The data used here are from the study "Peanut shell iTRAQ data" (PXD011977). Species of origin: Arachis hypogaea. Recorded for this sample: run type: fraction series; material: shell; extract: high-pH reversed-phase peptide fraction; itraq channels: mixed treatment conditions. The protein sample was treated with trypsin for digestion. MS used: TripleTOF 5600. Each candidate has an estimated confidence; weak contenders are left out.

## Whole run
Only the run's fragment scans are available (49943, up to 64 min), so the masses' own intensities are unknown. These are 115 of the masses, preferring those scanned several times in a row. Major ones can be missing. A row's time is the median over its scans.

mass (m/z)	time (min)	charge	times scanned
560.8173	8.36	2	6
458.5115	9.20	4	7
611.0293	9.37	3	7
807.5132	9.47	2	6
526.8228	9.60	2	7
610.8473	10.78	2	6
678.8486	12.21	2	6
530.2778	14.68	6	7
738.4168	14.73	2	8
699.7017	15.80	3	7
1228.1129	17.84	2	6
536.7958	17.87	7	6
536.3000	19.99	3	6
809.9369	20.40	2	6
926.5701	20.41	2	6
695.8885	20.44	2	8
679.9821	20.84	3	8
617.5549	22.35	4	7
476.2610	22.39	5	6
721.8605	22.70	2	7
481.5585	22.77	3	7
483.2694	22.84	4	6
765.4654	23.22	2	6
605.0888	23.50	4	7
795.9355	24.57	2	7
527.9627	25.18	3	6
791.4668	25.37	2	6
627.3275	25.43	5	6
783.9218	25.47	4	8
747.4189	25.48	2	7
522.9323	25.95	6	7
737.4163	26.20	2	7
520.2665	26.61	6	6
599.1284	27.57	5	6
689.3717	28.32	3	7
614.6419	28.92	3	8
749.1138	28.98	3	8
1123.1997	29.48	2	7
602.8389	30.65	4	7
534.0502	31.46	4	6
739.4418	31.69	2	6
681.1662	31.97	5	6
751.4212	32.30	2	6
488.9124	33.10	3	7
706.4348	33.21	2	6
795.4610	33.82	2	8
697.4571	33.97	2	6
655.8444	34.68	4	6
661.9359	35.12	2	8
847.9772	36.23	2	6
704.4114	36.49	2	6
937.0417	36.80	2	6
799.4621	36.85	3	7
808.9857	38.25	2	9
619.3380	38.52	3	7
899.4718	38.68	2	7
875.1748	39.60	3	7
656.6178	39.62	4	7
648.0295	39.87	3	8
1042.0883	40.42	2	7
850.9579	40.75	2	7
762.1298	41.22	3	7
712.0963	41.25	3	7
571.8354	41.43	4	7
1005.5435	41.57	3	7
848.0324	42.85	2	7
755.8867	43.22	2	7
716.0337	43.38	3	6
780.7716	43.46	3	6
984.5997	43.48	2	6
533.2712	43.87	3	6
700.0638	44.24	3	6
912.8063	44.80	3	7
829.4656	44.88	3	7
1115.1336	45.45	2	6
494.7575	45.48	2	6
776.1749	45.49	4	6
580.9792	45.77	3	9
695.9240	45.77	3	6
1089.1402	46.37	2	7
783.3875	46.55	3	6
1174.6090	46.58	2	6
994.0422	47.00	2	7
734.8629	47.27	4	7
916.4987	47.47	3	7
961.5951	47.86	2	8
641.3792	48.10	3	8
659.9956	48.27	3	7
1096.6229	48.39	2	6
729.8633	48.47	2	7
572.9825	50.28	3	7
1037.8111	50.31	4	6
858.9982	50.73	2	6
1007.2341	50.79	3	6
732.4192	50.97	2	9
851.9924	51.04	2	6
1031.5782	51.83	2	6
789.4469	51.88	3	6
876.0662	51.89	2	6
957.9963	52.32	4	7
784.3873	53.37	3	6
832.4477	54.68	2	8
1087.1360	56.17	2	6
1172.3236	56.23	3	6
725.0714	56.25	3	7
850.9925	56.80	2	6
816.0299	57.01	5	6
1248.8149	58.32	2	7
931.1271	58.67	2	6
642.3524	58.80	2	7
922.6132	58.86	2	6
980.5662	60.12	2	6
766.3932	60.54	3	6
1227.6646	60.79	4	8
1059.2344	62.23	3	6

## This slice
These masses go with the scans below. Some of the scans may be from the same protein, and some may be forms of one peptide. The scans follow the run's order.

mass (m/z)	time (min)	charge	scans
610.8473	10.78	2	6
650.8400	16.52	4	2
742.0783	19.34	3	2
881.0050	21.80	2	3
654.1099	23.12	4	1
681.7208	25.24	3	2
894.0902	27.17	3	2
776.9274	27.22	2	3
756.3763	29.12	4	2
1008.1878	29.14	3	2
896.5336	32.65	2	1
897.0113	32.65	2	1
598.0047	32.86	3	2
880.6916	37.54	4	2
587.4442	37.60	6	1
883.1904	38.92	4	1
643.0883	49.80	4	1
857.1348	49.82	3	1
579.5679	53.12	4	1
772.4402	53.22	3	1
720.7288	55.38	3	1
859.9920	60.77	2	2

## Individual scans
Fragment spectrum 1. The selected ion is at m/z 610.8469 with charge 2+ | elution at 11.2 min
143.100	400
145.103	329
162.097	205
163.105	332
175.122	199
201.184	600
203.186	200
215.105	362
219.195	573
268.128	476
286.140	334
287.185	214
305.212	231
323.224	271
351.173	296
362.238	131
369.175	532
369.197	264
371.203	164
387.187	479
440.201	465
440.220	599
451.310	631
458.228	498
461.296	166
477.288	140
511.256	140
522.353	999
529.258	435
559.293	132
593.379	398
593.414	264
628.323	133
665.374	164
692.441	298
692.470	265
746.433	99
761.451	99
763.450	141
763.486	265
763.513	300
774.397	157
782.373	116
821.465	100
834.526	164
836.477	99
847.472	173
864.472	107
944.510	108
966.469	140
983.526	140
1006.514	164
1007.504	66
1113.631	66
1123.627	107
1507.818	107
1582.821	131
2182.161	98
Interpretation: (ac)-ATATAAVAAK(itraq8) - 99%
Source protein: Single-stranded DNA binding protein Ssb-like OB fold domain-containing protein (Ahy_A03g015201, A0A445DZZ3)
Marked peaks:
215.105  b2
268.128  b3-H2O
286.140  b3
305.212  cleaved tag
369.175  b4-H2O
387.187  b4
440.220  b5-H2O
451.310  y1
458.228  b5
511.256  b6-H2O
522.353  y2
529.258  b6
628.323  b7
692.470  y4
763.486  y5
834.526  y6

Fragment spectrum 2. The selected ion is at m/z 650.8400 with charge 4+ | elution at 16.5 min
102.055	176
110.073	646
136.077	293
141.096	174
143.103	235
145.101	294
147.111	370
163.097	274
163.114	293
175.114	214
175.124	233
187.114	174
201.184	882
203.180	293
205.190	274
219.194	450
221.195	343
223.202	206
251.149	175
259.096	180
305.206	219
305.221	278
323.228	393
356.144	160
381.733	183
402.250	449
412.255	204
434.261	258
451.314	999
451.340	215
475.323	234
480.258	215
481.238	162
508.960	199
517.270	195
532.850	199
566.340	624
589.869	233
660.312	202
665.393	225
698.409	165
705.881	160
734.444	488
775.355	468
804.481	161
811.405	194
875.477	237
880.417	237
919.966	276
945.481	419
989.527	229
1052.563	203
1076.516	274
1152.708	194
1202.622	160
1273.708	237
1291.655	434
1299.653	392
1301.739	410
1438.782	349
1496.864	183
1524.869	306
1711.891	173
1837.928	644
Interpretation: (itraq8)-RFEK(itraq8)PEEMGIEEDNIR - 90%
Source protein: non-specific serine/threonine protein kinase (Ahy_B08g090914, A0A444Y0U7)
Marked peaks:
102.055  imm. E
402.250  y3
508.960  b7³⁺
517.270  y4
698.409  b6²⁺
775.355  y6
945.481  y8
1076.516  y9
1152.708  b4-NH3
1496.864  a7
1524.869  b7

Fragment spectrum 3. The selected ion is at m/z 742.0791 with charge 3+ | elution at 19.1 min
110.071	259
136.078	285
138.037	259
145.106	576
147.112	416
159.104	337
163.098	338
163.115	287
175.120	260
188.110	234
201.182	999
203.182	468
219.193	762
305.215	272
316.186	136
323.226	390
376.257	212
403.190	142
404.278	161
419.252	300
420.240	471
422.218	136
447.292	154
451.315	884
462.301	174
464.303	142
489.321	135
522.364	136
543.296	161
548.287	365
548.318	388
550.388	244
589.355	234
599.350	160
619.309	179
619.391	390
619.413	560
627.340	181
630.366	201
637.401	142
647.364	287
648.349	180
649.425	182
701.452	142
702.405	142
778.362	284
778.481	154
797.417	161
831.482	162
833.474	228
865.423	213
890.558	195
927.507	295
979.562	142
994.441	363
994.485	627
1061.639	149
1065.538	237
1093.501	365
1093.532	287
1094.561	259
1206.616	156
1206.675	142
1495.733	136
Interpretation: (itraq8)-N(deam)QTESEVIQGTLPAK(itraq8) - 98%
Source protein: AAA+ ATPase domain-containing protein (Ahy_A03g016729, A0A445E465)
Marked peaks:
305.215  cleaved tag
420.240  b1
451.315  y1
522.364  y2
619.413  y3
865.423  b5
890.558  y6
1065.538  a7
1093.532  b7
1206.616  b8

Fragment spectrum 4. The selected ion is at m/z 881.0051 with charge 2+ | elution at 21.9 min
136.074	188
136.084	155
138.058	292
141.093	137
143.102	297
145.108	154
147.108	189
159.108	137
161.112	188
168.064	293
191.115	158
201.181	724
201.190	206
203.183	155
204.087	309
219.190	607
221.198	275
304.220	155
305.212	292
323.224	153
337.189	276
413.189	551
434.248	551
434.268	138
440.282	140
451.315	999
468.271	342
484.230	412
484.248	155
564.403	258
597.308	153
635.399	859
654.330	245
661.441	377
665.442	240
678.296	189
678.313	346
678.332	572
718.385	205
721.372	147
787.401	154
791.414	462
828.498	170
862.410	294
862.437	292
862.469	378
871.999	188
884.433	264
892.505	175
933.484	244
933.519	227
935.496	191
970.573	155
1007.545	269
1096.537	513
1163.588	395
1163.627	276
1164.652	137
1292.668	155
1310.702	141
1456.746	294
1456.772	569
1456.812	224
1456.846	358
Interpretation: (itraq8)-EEDIAAYTIK(itraq8) - 99%
Source protein: NmrA-like domain-containing protein (Ahy_A07g036280, A0A445CFR2)
Marked peaks:
136.074  imm. Y
305.212  cleaved tag
434.248  b1
451.315  y1
564.403  y2
665.442  y3
678.332  b3
791.414  b4
828.498  y4
862.437  b5
871.999  precursor-H2O²⁺
933.484  b6
970.573  y6
1096.537  b7
1292.668  b9-H2O
1310.702  b9

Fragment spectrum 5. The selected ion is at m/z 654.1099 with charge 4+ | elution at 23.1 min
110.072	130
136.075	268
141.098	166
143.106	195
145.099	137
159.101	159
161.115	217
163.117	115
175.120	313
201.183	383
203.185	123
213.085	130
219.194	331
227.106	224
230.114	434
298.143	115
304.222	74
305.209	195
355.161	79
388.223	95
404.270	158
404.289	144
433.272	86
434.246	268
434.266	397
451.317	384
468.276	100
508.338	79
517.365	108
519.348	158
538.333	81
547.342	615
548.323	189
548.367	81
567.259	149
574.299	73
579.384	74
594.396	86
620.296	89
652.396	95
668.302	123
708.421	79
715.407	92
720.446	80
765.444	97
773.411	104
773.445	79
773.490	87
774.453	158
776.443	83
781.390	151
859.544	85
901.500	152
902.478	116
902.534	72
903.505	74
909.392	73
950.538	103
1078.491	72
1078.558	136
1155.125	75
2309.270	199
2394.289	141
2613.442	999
Interpretation: (itraq8)-VLGERPFK(itraq8)PAELTNYDR - 90%
Source protein: AAA+ ATPase domain-containing protein (Ahy_A03g016729, A0A445E465)
Marked peaks:
136.075  imm. Y
175.120  y1
227.106  y3²⁺
517.365  b2
567.259  y4
668.302  y5
781.390  y6
859.544  b5

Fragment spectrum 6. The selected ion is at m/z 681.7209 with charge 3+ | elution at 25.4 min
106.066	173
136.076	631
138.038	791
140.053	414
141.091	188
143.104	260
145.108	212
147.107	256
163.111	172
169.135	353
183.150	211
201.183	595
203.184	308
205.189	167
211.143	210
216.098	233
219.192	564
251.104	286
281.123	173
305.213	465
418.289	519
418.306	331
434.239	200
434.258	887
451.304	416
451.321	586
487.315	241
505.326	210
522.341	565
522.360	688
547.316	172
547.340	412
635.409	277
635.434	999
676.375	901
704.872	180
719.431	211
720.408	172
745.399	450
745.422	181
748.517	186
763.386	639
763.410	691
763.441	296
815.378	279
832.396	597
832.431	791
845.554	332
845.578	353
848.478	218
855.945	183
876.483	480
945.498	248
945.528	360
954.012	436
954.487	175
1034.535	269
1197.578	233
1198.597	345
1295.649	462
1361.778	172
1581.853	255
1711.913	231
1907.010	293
Interpretation: not identified

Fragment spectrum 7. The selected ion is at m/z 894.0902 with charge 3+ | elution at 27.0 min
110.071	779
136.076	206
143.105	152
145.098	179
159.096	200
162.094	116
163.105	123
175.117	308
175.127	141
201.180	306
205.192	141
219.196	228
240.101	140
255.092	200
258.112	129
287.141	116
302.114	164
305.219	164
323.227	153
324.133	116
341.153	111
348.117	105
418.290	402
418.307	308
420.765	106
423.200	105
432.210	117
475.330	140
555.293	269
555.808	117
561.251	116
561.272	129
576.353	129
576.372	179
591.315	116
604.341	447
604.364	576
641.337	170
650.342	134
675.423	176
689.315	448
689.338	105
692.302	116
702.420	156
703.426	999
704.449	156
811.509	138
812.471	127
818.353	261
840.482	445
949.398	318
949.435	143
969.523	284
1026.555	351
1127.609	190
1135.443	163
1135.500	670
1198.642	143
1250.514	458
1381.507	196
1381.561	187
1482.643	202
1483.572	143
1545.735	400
Interpretation: (itraq8)-IGEVHEGTATMDWMEQEQER - 99%
Source protein: Elongation factor G, chloroplastic (Ahy_B01g053859, A0A445ASQ8)
Marked peaks:
110.071  imm. H
175.117  y1
302.114  int DW
418.290  b1
432.210  y3
555.293  b8-H2O²⁺
561.272  y4
576.372  a3
604.364  b3
641.337  b10-H2O²⁺
650.342  b10²⁺
689.315  y5
703.426  b4
818.353  y6
840.482  b5
949.398  y7
969.523  b6
1026.555  b7
1127.609  b8
1135.500  y8
1198.642  b9
1250.514  y9
1381.561  y10
1545.735  b12

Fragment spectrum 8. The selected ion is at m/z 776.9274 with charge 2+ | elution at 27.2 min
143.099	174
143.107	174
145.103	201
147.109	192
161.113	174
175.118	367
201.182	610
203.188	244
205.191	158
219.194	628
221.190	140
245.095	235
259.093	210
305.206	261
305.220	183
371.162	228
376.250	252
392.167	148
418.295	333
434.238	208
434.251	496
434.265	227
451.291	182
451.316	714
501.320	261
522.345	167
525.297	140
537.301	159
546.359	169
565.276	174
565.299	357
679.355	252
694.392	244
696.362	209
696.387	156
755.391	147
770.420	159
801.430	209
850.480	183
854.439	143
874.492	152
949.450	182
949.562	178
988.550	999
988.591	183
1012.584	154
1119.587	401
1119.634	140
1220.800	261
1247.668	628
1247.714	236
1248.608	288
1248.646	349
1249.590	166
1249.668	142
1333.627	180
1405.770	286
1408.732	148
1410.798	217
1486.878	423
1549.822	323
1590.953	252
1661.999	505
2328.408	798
Interpretation: (itraq8)-EMPIVGGSGVFR - 90%
Source protein: Dirigent protein (Ahy_A04g020404, A0A445DHM9)
Marked peaks:
175.118  y1
434.251  b1
537.301  a2
565.299  b2
679.355  y7
874.492  b5
988.550  b7
1119.587  y11

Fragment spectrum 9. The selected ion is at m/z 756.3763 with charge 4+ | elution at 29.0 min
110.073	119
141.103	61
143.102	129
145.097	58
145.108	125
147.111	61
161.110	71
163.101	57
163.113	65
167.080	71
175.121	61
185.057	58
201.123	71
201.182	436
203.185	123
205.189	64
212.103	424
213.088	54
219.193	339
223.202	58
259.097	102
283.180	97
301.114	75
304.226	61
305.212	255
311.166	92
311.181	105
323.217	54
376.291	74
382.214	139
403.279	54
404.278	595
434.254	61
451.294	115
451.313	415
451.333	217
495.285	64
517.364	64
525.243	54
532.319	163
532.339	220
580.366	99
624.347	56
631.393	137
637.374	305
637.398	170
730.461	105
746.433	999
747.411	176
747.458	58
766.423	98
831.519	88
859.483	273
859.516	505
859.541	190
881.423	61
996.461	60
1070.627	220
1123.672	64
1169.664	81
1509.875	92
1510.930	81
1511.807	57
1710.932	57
Interpretation: (itraq8)-VQVDIPNVALEGNEEDDDEGEK(itraq8) - 99%
Source protein: Mitochondrial glycoprotein (Ahy_A04g019605, A0A445DGA7)
Marked peaks:
301.114  int EGN
305.212  cleaved tag
376.291  a1
404.278  b1
451.313  y1
532.339  b2
580.366  y2
637.374  y3
746.433  b4
766.423  y4
831.519  a5
859.516  b5
996.461  y6
1070.627  b7
1169.664  b8

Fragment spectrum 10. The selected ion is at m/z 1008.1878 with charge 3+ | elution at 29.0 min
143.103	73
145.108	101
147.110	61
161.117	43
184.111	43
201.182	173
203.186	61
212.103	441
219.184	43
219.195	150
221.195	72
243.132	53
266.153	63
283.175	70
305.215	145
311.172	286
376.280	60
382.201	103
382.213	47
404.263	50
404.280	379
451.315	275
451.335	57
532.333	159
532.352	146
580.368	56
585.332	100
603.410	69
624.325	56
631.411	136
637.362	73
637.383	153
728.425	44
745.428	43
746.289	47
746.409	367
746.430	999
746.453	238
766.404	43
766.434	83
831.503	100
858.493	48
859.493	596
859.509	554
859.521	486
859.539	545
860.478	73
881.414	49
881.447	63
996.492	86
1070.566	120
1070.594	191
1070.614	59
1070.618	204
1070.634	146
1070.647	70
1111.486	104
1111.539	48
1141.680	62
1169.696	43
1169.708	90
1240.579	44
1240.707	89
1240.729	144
Same neutral mass as scan 9, at another charge and at about the same time. Recurring here: scan 9's b2, b4, b5, b7, y1, y2, y3 and y4.
Interpretation: (itraq8)-VQVDIPNVALEGNEEDDDEGEK(itraq8) - 99%
Source protein: Mitochondrial glycoprotein (Ahy_A04g019605, A0A445DGA7)
Marked peaks:
305.215  cleaved tag
311.172  int PNV
376.280  a1
404.280  b1
451.315  y1
532.333  b2
580.368  y2
603.410  a3
631.411  b3
637.383  y3
728.425  b4-H2O
746.430  b4
766.434  y4
859.521  b5
881.447  y5
996.492  y6
1070.614  b7
1111.486  y7
1169.696  b8
1240.729  b9

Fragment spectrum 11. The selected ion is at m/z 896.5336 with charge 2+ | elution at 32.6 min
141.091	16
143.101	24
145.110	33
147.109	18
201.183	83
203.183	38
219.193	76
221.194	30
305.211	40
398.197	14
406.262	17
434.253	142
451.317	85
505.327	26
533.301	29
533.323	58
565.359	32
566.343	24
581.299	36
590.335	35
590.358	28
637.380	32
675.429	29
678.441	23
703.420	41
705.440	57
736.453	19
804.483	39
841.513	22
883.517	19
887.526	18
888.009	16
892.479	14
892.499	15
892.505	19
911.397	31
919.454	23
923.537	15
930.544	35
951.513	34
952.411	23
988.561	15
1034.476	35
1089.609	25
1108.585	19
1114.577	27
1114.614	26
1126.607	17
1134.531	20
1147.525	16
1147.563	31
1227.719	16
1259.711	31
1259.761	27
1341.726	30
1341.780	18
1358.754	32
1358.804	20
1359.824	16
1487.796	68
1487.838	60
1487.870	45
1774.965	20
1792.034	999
Interpretation: (itraq8)-EVGLTFYLNK(itraq8) - 99%
Source protein: trihydroxystilbene synthase (Ahy_B04g070003, A0A444ZE66)
Marked peaks:
305.211  cleaved tag
406.262  a1
434.253  b1
451.317  y1
505.327  a2
533.323  b2
565.359  y2
590.335  b3
675.429  a4
678.441  y3
703.420  b4
804.483  b5
841.513  y4
887.526  precursor-H2O²⁺
888.009  precursor-NH3²⁺
988.561  y5
1089.609  y6
1114.614  b7
1259.711  y8
1341.726  b9
1341.780  y9-NH3
1358.804  y9
1792.034  precursor

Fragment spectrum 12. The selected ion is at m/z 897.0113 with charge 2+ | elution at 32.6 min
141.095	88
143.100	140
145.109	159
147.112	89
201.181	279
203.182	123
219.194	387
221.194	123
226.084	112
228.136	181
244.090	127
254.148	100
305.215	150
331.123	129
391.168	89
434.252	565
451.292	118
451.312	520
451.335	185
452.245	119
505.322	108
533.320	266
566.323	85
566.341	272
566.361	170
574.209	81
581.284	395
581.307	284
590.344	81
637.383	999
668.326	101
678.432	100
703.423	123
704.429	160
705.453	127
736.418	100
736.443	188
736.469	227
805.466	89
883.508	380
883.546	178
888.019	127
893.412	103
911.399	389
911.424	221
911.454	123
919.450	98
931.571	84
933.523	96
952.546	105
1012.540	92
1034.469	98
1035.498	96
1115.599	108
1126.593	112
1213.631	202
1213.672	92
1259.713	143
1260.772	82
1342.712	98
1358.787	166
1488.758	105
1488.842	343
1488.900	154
Against scan 11, the neutral mass is about 0.96 Da heavier. Shared peaks include scan 11's b1, b2, b3, b4 and y1.
Interpretation: (itraq8)-EVGLTFYLN(deam)K(itraq8) - 70% / (itraq8)-EVGLTFYLNK(itraq8) at M+1 - 30%
Source protein: trihydroxystilbene synthase (Ahy_B04g070003, A0A444ZE66)
Marked peaks, taking the likeliest candidate:
434.252  b1
451.312  y1
505.322  a2
533.320  b2
566.341  y2
590.344  b3
703.423  b4
933.523  b6-H2O
1342.712  b9

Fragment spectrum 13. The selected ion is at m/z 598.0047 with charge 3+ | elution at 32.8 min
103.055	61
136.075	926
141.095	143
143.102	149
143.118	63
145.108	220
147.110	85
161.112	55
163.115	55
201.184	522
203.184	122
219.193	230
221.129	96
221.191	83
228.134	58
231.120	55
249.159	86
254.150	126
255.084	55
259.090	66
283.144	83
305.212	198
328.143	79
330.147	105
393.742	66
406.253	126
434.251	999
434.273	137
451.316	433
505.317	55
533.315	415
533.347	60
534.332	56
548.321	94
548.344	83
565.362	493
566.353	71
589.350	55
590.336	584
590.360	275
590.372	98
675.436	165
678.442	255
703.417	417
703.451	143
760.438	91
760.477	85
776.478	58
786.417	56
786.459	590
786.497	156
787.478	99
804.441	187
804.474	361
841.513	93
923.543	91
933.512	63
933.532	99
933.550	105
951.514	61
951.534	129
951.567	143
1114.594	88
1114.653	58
The same neutral mass as scan 11, in a different charge state and at about the same time. Shared peaks include scan 11's b3, b4, b5, b7, y1, y2, y3 and y4.
Interpretation: (itraq8)-EVGLTFYLNK(itraq8) - 99%
Source protein: trihydroxystilbene synthase (Ahy_B04g070003, A0A444ZE66)
Marked peaks:
136.075  imm. Y
228.134  int LN
305.212  cleaved tag
406.253  a1
434.251  b1
451.316  y1
505.317  a2
533.315  b2
548.344  y2-NH3
565.362  y2
590.336  b3
678.442  y3
703.417  b4
776.478  a5
786.459  b5-H2O
804.474  b5
841.513  y4
923.543  a6
933.532  b6-H2O
951.534  b6
1114.594  b7

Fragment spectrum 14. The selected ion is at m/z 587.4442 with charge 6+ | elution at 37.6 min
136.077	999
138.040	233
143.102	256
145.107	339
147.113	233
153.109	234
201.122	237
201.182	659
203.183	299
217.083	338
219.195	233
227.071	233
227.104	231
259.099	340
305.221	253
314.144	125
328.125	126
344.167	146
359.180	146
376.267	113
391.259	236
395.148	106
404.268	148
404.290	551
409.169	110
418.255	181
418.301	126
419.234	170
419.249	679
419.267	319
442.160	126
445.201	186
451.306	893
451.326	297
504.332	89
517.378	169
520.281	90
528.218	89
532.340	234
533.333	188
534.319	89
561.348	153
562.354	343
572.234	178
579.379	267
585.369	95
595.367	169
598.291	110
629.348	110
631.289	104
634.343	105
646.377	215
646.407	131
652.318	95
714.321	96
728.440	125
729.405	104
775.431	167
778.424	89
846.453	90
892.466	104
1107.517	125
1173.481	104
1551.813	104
Interpretation: (itraq8)-NLNESEDQLAYEGPEFTDLDENLQK(itraq8) - 90%
Source protein: a variant or close relative of Mitochondrial glycoprotein (Ahy_A04g019605, A0A445DGA7)
Marked peaks:
136.077  imm. Y
391.259  a1
419.249  b1
451.326  y1
532.340  b2
562.354  y2-NH3
579.379  y2
629.348  b3-NH3
646.377  b3
775.431  b4

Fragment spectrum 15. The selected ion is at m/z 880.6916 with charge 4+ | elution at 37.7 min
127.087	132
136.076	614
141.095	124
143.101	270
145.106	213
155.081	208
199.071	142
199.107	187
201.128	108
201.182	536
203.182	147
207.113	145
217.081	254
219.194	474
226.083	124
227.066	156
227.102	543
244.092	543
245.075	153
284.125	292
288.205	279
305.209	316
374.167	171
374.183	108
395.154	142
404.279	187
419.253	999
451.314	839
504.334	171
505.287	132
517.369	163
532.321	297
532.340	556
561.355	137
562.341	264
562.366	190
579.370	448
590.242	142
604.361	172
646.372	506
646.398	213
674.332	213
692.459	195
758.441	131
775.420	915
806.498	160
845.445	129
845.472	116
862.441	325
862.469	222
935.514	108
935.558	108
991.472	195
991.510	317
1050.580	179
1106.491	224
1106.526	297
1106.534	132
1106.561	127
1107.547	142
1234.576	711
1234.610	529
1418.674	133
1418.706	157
The same neutral mass as scan 14, at another charge and at about the same time. Shared peaks include scan 14's b1, b2, b3, b4, y1 and y2.
Interpretation: (itraq8)-NLNESEDQLAYEGPEFTDLDENLQK(itraq8) - 99%
Source protein: a variant or close relative of Mitochondrial glycoprotein (Ahy_A04g019605, A0A445DGA7)
Marked peaks:
127.087  int GP-CO
136.076  imm. Y
155.081  int GP
199.071  int ES-H2O
199.107  int PE-CO
217.081  int ES
226.083  int NE-H2O
227.066  int ED-H2O
227.102  int PE
244.092  int NE
245.075  int ED
284.125  int EGP
419.253  b1
451.314  y1
532.340  b2
562.341  y2-NH3
579.370  y2
590.242  int PEFTD
646.372  b3
692.459  y3
775.420  b4
806.498  y4
845.445  b5-NH3
862.469  b5
935.558  y5
991.510  b6
1050.580  y6
1106.526  b7
1234.576  b8
1418.706  b10

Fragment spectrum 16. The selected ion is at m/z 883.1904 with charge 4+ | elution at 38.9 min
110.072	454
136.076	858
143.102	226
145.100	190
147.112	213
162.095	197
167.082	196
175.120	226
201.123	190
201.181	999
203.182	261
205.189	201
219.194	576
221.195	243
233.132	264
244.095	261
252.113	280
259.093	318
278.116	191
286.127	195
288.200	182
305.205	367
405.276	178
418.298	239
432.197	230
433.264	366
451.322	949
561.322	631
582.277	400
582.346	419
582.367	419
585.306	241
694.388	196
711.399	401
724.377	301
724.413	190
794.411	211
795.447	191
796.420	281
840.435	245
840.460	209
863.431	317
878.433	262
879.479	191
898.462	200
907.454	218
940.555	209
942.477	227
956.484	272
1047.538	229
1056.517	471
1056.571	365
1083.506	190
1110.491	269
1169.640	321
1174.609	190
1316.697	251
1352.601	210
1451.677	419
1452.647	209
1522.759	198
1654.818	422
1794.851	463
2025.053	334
Interpretation: (itraq8)-QQYAFNIFSHNASVLSN(deam)GYNEEEMK(itraq8) - 45% / (itraq8)-QQYAFNIFSHNASVLSNGYNEEEMK(itraq8) at M+1 - 35% / (itraq8)-QQYAFNIFSHNASVLSNGYN(deam)EEEMK(itraq8) - 5%
Source protein: aspartate-semialdehyde dehydrogenase (Ahy_A03g010781, A0A445DNJ6)
Marked peaks, taking the likeliest candidate:
110.072  imm. H
136.076  imm. Y
405.276  a1
433.264  b1
451.322  y1
561.322  b2
582.367  y2
694.388  y3-NH3
711.399  y3
840.435  y4
863.431  b12²⁺
956.484  b14²⁺
1047.538  b16-H2O²⁺
1169.640  b7
1316.697  b8
1522.759  b10-H2O
1654.818  b11
1794.851  b13-H2O
2025.053  b15

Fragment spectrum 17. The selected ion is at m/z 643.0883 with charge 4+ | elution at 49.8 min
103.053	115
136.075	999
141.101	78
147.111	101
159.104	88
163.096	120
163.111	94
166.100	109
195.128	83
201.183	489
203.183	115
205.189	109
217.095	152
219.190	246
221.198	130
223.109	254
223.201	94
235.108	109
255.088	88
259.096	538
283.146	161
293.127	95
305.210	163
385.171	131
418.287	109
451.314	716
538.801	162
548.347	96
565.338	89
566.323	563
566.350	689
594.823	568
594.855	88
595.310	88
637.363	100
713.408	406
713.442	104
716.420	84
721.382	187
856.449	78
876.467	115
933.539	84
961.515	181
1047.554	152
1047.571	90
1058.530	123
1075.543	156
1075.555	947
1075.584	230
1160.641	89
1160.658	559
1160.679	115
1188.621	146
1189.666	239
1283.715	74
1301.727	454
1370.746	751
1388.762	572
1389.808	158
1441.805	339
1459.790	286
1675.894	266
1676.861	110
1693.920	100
Interpretation: (itraq8)-LEREENLLSAFSYFDK(itraq8) - 99%
Source protein: non-specific serine/threonine protein kinase (Ahy_B08g089098, A0A444XWP9)
Marked peaks:
136.075  imm. Y
305.210  cleaved tag
418.287  b1
451.314  y1
566.350  y2
594.823  b7²⁺
713.408  y3
721.382  b10-H2O²⁺
876.467  y4
961.515  b5
1047.571  a6
1058.530  b6-NH3
1075.555  b6
1160.641  a7
1188.621  b7
1283.715  b8-H2O
1301.727  b8
1370.746  b9-H2O
1388.762  b9
1441.805  b10-H2O
1459.790  b10
1675.894  b12-H2O
1676.861  b12-NH3
1693.920  b12

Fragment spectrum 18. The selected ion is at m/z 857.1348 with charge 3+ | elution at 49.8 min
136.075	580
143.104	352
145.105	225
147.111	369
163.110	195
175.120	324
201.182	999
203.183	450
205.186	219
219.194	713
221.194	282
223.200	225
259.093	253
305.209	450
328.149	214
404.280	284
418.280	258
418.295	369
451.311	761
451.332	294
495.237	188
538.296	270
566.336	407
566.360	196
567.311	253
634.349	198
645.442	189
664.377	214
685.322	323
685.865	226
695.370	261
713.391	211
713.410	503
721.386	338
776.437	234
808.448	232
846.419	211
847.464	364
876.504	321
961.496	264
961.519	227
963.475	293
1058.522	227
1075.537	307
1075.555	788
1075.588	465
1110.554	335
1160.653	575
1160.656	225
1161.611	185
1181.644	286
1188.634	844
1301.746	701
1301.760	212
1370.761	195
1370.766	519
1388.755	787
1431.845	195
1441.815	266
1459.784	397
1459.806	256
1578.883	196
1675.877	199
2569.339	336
Same neutral mass as scan 17, at another charge and at about the same time. Shared peaks include scan 17's b6, b7, b8, b9, b10, y1, y2 and y3.
Interpretation: (itraq8)-LEREENLLSAFSYFDK(itraq8) - 99%
Source protein: non-specific serine/threonine protein kinase (Ahy_B08g089098, A0A444XWP9)
Marked peaks:
136.075  imm. Y
305.209  cleaved tag
418.295  b1
451.311  y1
538.296  b6²⁺
566.336  y2
713.410  y3
721.386  b10-H2O²⁺
847.464  b12²⁺
961.519  b5
1058.522  b6-NH3
1075.555  b6
1110.554  y6
1160.653  a7
1188.634  b7
1301.746  b8
1370.761  b9-H2O
1388.755  b9
1441.815  b10-H2O
1459.806  b10
1675.877  b12-H2O

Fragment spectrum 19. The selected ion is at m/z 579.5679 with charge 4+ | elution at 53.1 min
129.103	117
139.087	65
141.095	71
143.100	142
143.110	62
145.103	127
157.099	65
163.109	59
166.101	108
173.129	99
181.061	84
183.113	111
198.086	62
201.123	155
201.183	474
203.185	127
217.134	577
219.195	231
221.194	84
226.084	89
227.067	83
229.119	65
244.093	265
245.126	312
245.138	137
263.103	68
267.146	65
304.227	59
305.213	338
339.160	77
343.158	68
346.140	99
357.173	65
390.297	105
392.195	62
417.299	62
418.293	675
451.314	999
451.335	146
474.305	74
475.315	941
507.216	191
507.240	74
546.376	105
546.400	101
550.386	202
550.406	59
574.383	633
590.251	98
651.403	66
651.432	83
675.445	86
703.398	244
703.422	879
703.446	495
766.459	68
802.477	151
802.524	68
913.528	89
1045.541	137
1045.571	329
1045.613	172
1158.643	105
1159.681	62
Interpretation: (itraq8)-LGVEVQDLPFFDTVK(itraq8) - 99%
Source protein: Glycine cleavage system P protein (Ahy_B06g085827, A0A444YVR3)
Marked peaks:
173.129  int TV-CO
183.113  int TV-H2O
201.123  int TV
217.134  int PF-CO
229.119  int VE
244.093  int QD
245.126  int PF
263.103  int FD
305.213  cleaved tag
343.158  int VQD
357.173  int EVQ
390.297  a1
392.195  int PFF
418.293  b1
451.314  y1
475.315  b2
546.400  a3
550.386  y2
574.383  b3
651.432  y3
703.422  b4
766.459  y4
802.477  b5
913.528  y5
1045.571  b7
1158.643  b8

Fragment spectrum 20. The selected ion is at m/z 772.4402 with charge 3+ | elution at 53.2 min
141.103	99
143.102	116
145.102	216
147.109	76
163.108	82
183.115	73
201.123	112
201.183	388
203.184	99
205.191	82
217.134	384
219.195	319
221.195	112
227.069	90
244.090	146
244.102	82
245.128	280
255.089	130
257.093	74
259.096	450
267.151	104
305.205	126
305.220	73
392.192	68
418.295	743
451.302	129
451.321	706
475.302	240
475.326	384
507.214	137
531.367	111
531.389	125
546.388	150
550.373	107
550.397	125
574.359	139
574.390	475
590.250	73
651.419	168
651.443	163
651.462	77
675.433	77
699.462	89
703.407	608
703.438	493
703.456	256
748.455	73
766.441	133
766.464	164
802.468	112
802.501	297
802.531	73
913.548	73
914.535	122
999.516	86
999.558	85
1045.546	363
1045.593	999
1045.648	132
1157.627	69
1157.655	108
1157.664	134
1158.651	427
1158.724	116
Same neutral mass as scan 19, in a different charge state and at about the same time. The peaks in common include that scan's b4, b7, b8, y1, y2, y3, y4 and y5.
Interpretation: (itraq8)-LGVEVQDLPFFDTVK(itraq8) - 99%
Source protein: Glycine cleavage system P protein (Ahy_B06g085827, A0A444YVR3)
Marked peaks:
183.115  int TV-H2O
201.123  int TV
217.134  int PF-CO
245.128  int PF
418.295  b1
451.321  y1
475.326  b2
546.388  a3
550.397  y2
574.390  b3
651.443  y3
703.438  b4
748.455  y4-H2O
766.441  precursor-H2O³⁺
766.464  y4
802.501  b5
913.548  y5
1045.593  b7
1157.655  y7
1158.651  b8

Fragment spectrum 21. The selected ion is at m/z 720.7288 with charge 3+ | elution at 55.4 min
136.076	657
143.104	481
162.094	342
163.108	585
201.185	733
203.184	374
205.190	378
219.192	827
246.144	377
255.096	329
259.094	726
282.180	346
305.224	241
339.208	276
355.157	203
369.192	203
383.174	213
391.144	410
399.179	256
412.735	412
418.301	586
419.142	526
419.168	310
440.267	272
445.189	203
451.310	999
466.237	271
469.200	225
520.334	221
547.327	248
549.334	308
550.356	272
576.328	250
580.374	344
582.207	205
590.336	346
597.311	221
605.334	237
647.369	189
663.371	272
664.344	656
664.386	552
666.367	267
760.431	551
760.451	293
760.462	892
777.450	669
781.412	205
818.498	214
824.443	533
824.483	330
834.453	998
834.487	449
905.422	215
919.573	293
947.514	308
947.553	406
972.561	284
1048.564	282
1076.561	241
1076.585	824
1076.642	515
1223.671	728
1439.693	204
Interpretation: (itraq8)-LMDLGLEFIPM(ox)EK(itraq8) - 99%
Source protein: NAD-dependent epimerase/dehydratase domain-containing protein (Ahy_B07g087064, A0A444YB57)
Marked peaks:
412.735  y4²⁺
418.301  b1
451.310  y1
549.334  b2
760.451  y4-CH4SO
777.450  b4
824.443  y4
834.453  b5
947.553  b6
1076.585  b7
1223.671  b8

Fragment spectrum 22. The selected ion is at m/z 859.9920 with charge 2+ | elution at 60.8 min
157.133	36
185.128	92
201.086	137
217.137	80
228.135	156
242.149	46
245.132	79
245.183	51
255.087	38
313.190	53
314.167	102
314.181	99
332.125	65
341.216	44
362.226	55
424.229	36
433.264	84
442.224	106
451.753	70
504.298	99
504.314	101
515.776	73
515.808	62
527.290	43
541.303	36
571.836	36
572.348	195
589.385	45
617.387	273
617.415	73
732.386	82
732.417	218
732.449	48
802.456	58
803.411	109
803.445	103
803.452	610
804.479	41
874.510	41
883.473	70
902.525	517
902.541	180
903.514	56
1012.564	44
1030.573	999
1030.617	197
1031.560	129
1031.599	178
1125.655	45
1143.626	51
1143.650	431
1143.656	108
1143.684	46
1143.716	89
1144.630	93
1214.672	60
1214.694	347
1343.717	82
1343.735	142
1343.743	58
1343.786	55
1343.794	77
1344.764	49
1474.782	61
Interpretation: (itraq8)-GAALN(deam)AVQIAEMLL - 99%
Source protein: aspartate-semialdehyde dehydrogenase (Ahy_A03g010781, A0A445DNJ6)
Marked peaks:
157.133  int AL-CO
185.128  int AL
201.086  int AE
217.137  int ML-CO
228.135  int VQ
242.149  int QI
245.132  int ML
245.183  y2
314.167  int IAE
332.125  int AEM
341.216  int VQI
362.226  b1
433.264  b2
442.224  int QIAE
504.314  b3
617.387  b4
732.417  b5
803.452  b6
902.525  b7
1012.564  b8-H2O
1030.573  b8
1125.655  b9-H2O
1143.656  b9
1214.694  b10
1343.743  b11
1474.782  b12

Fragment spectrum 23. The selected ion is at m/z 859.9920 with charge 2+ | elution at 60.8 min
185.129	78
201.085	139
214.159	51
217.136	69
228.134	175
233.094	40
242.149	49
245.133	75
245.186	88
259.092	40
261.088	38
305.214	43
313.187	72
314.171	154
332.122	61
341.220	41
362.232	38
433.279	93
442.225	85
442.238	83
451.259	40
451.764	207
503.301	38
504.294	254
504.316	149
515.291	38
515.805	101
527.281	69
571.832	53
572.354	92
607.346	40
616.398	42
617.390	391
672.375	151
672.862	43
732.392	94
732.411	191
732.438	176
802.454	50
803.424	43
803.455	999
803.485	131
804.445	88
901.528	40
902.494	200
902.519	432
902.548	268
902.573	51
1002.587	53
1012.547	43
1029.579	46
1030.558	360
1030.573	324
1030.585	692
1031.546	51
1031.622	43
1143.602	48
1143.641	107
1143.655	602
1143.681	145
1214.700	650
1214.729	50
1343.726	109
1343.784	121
Same precursor as scan 22 and at about the same time. Recurring here: that scan's b5, b6, b7, b8, b9, b10, b11 and y2.
Interpretation: (itraq8)-GAALN(deam)AVQIAEMLL - 99%
Source protein: aspartate-semialdehyde dehydrogenase (Ahy_A03g010781, A0A445DNJ6)
Marked peaks:
185.129  int AL
201.085  int AE
217.136  int ML-CO
228.134  int VQ
233.094  int EM-CO
242.149  int QI
245.133  int ML
245.186  y2
261.088  int EM
305.214  cleaved tag
313.187  int QIA
314.171  int IAE
341.220  int VQI
362.232  b1
433.279  b2
442.225  int QIAE
504.316  b3
617.390  b4
732.411  b5
803.455  b6
902.519  b7
1002.587  a8
1030.585  b8
1143.655  b9
1214.700  b10
1343.726  b11

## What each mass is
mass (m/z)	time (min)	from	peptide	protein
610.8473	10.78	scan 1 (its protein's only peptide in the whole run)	(ac)-ATATAAVAAK(itraq8)	Single-stranded DNA binding protein Ssb-like OB fold domain-containing protein (A0A445DZZ3) (rests on one peptide)
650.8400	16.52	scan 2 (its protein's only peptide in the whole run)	(itraq8)-RFEK(itraq8)PEEMGIEEDNIR	non-specific serine/threonine protein kinase (A0A444Y0U7) (rests on one peptide)
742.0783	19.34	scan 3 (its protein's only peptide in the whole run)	(itraq8)-N(deam)QTESEVIQGTLPAK(itraq8)	AAA+ ATPase domain-containing protein (A0A445E465) (rests on one peptide)
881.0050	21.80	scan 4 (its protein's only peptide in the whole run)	(itraq8)-EEDIAAYTIK(itraq8)	NmrA-like domain-containing protein (A0A445CFR2) (rests on one peptide)
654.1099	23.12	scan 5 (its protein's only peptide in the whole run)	(itraq8)-VLGERPFK(itraq8)PAELTNYDR	AAA+ ATPase domain-containing protein (A0A445E465) (rests on one peptide)
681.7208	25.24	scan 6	unassigned	-
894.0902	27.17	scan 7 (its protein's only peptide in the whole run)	(itraq8)-IGEVHEGTATMDWMEQEQER	Elongation factor G, chloroplastic (A0A445ASQ8) (rests on one peptide)
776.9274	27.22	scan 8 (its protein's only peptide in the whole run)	(itraq8)-EMPIVGGSGVFR	Dirigent protein (A0A445DHM9) (rests on one peptide)
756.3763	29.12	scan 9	(itraq8)-VQVDIPNVALEGNEEDDDEGEK(itraq8)	Mitochondrial glycoprotein (A0A445DGA7)
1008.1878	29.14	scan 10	(itraq8)-VQVDIPNVALEGNEEDDDEGEK(itraq8)	Mitochondrial glycoprotein (A0A445DGA7)
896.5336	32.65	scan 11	(itraq8)-EVGLTFYLNK(itraq8)	trihydroxystilbene synthase (A0A444ZE66)
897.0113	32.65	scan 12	(itraq8)-EVGLTFYLN(deam)K(itraq8) (uncertain)	trihydroxystilbene synthase (A0A444ZE66)
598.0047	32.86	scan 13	(itraq8)-EVGLTFYLNK(itraq8)	trihydroxystilbene synthase (A0A444ZE66)
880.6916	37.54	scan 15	(itraq8)-NLNESEDQLAYEGPEFTDLDENLQK(itraq8)	a variant or close relative of Mitochondrial glycoprotein (A0A445DGA7)
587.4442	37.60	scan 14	(itraq8)-NLNESEDQLAYEGPEFTDLDENLQK(itraq8)	a variant or close relative of Mitochondrial glycoprotein (A0A445DGA7)
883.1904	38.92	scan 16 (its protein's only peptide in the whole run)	(itraq8)-QQYAFNIFSHNASVLSN(deam)GYNEEEMK(itraq8) (uncertain)	aspartate-semialdehyde dehydrogenase (A0A445DNJ6) (rests on one peptide)
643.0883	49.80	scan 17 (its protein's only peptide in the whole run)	(itraq8)-LEREENLLSAFSYFDK(itraq8)	non-specific serine/threonine protein kinase (A0A444XWP9) (rests on one peptide)
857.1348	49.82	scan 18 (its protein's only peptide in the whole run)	(itraq8)-LEREENLLSAFSYFDK(itraq8)	non-specific serine/threonine protein kinase (A0A444XWP9) (rests on one peptide)
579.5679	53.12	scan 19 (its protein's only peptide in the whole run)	(itraq8)-LGVEVQDLPFFDTVK(itraq8)	Glycine cleavage system P protein (A0A444YVR3) (rests on one peptide)
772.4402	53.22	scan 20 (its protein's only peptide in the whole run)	(itraq8)-LGVEVQDLPFFDTVK(itraq8)	Glycine cleavage system P protein (A0A444YVR3) (rests on one peptide)
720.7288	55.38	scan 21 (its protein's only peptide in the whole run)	(itraq8)-LMDLGLEFIPM(ox)EK(itraq8)	NAD-dependent epimerase/dehydratase domain-containing protein (A0A444YB57) (rests on one peptide)
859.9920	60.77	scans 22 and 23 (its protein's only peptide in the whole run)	(itraq8)-GAALN(deam)AVQIAEMLL	aspartate-semialdehyde dehydrogenase (A0A445DNJ6) (rests on one peptide)

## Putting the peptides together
- Scans 3 and 5: 2 peptides of AAA+ ATPase domain-containing protein (Ahy_A03g016729, A0A445E465). These scans cover residues 482-496 and 1042-1058 of its 1095 residues.
- Scans 9, 10, 14 and 15: 2 peptides of Mitochondrial glycoprotein (Ahy_A04g019605, A0A445DGA7) or of its close relatives.
- Scans 16, 22 and 23: 2 peptides of aspartate-semialdehyde dehydrogenase (Ahy_A03g010781, A0A445DNJ6). These scans cover residues 231-255 and 363-376 of its 376 residues.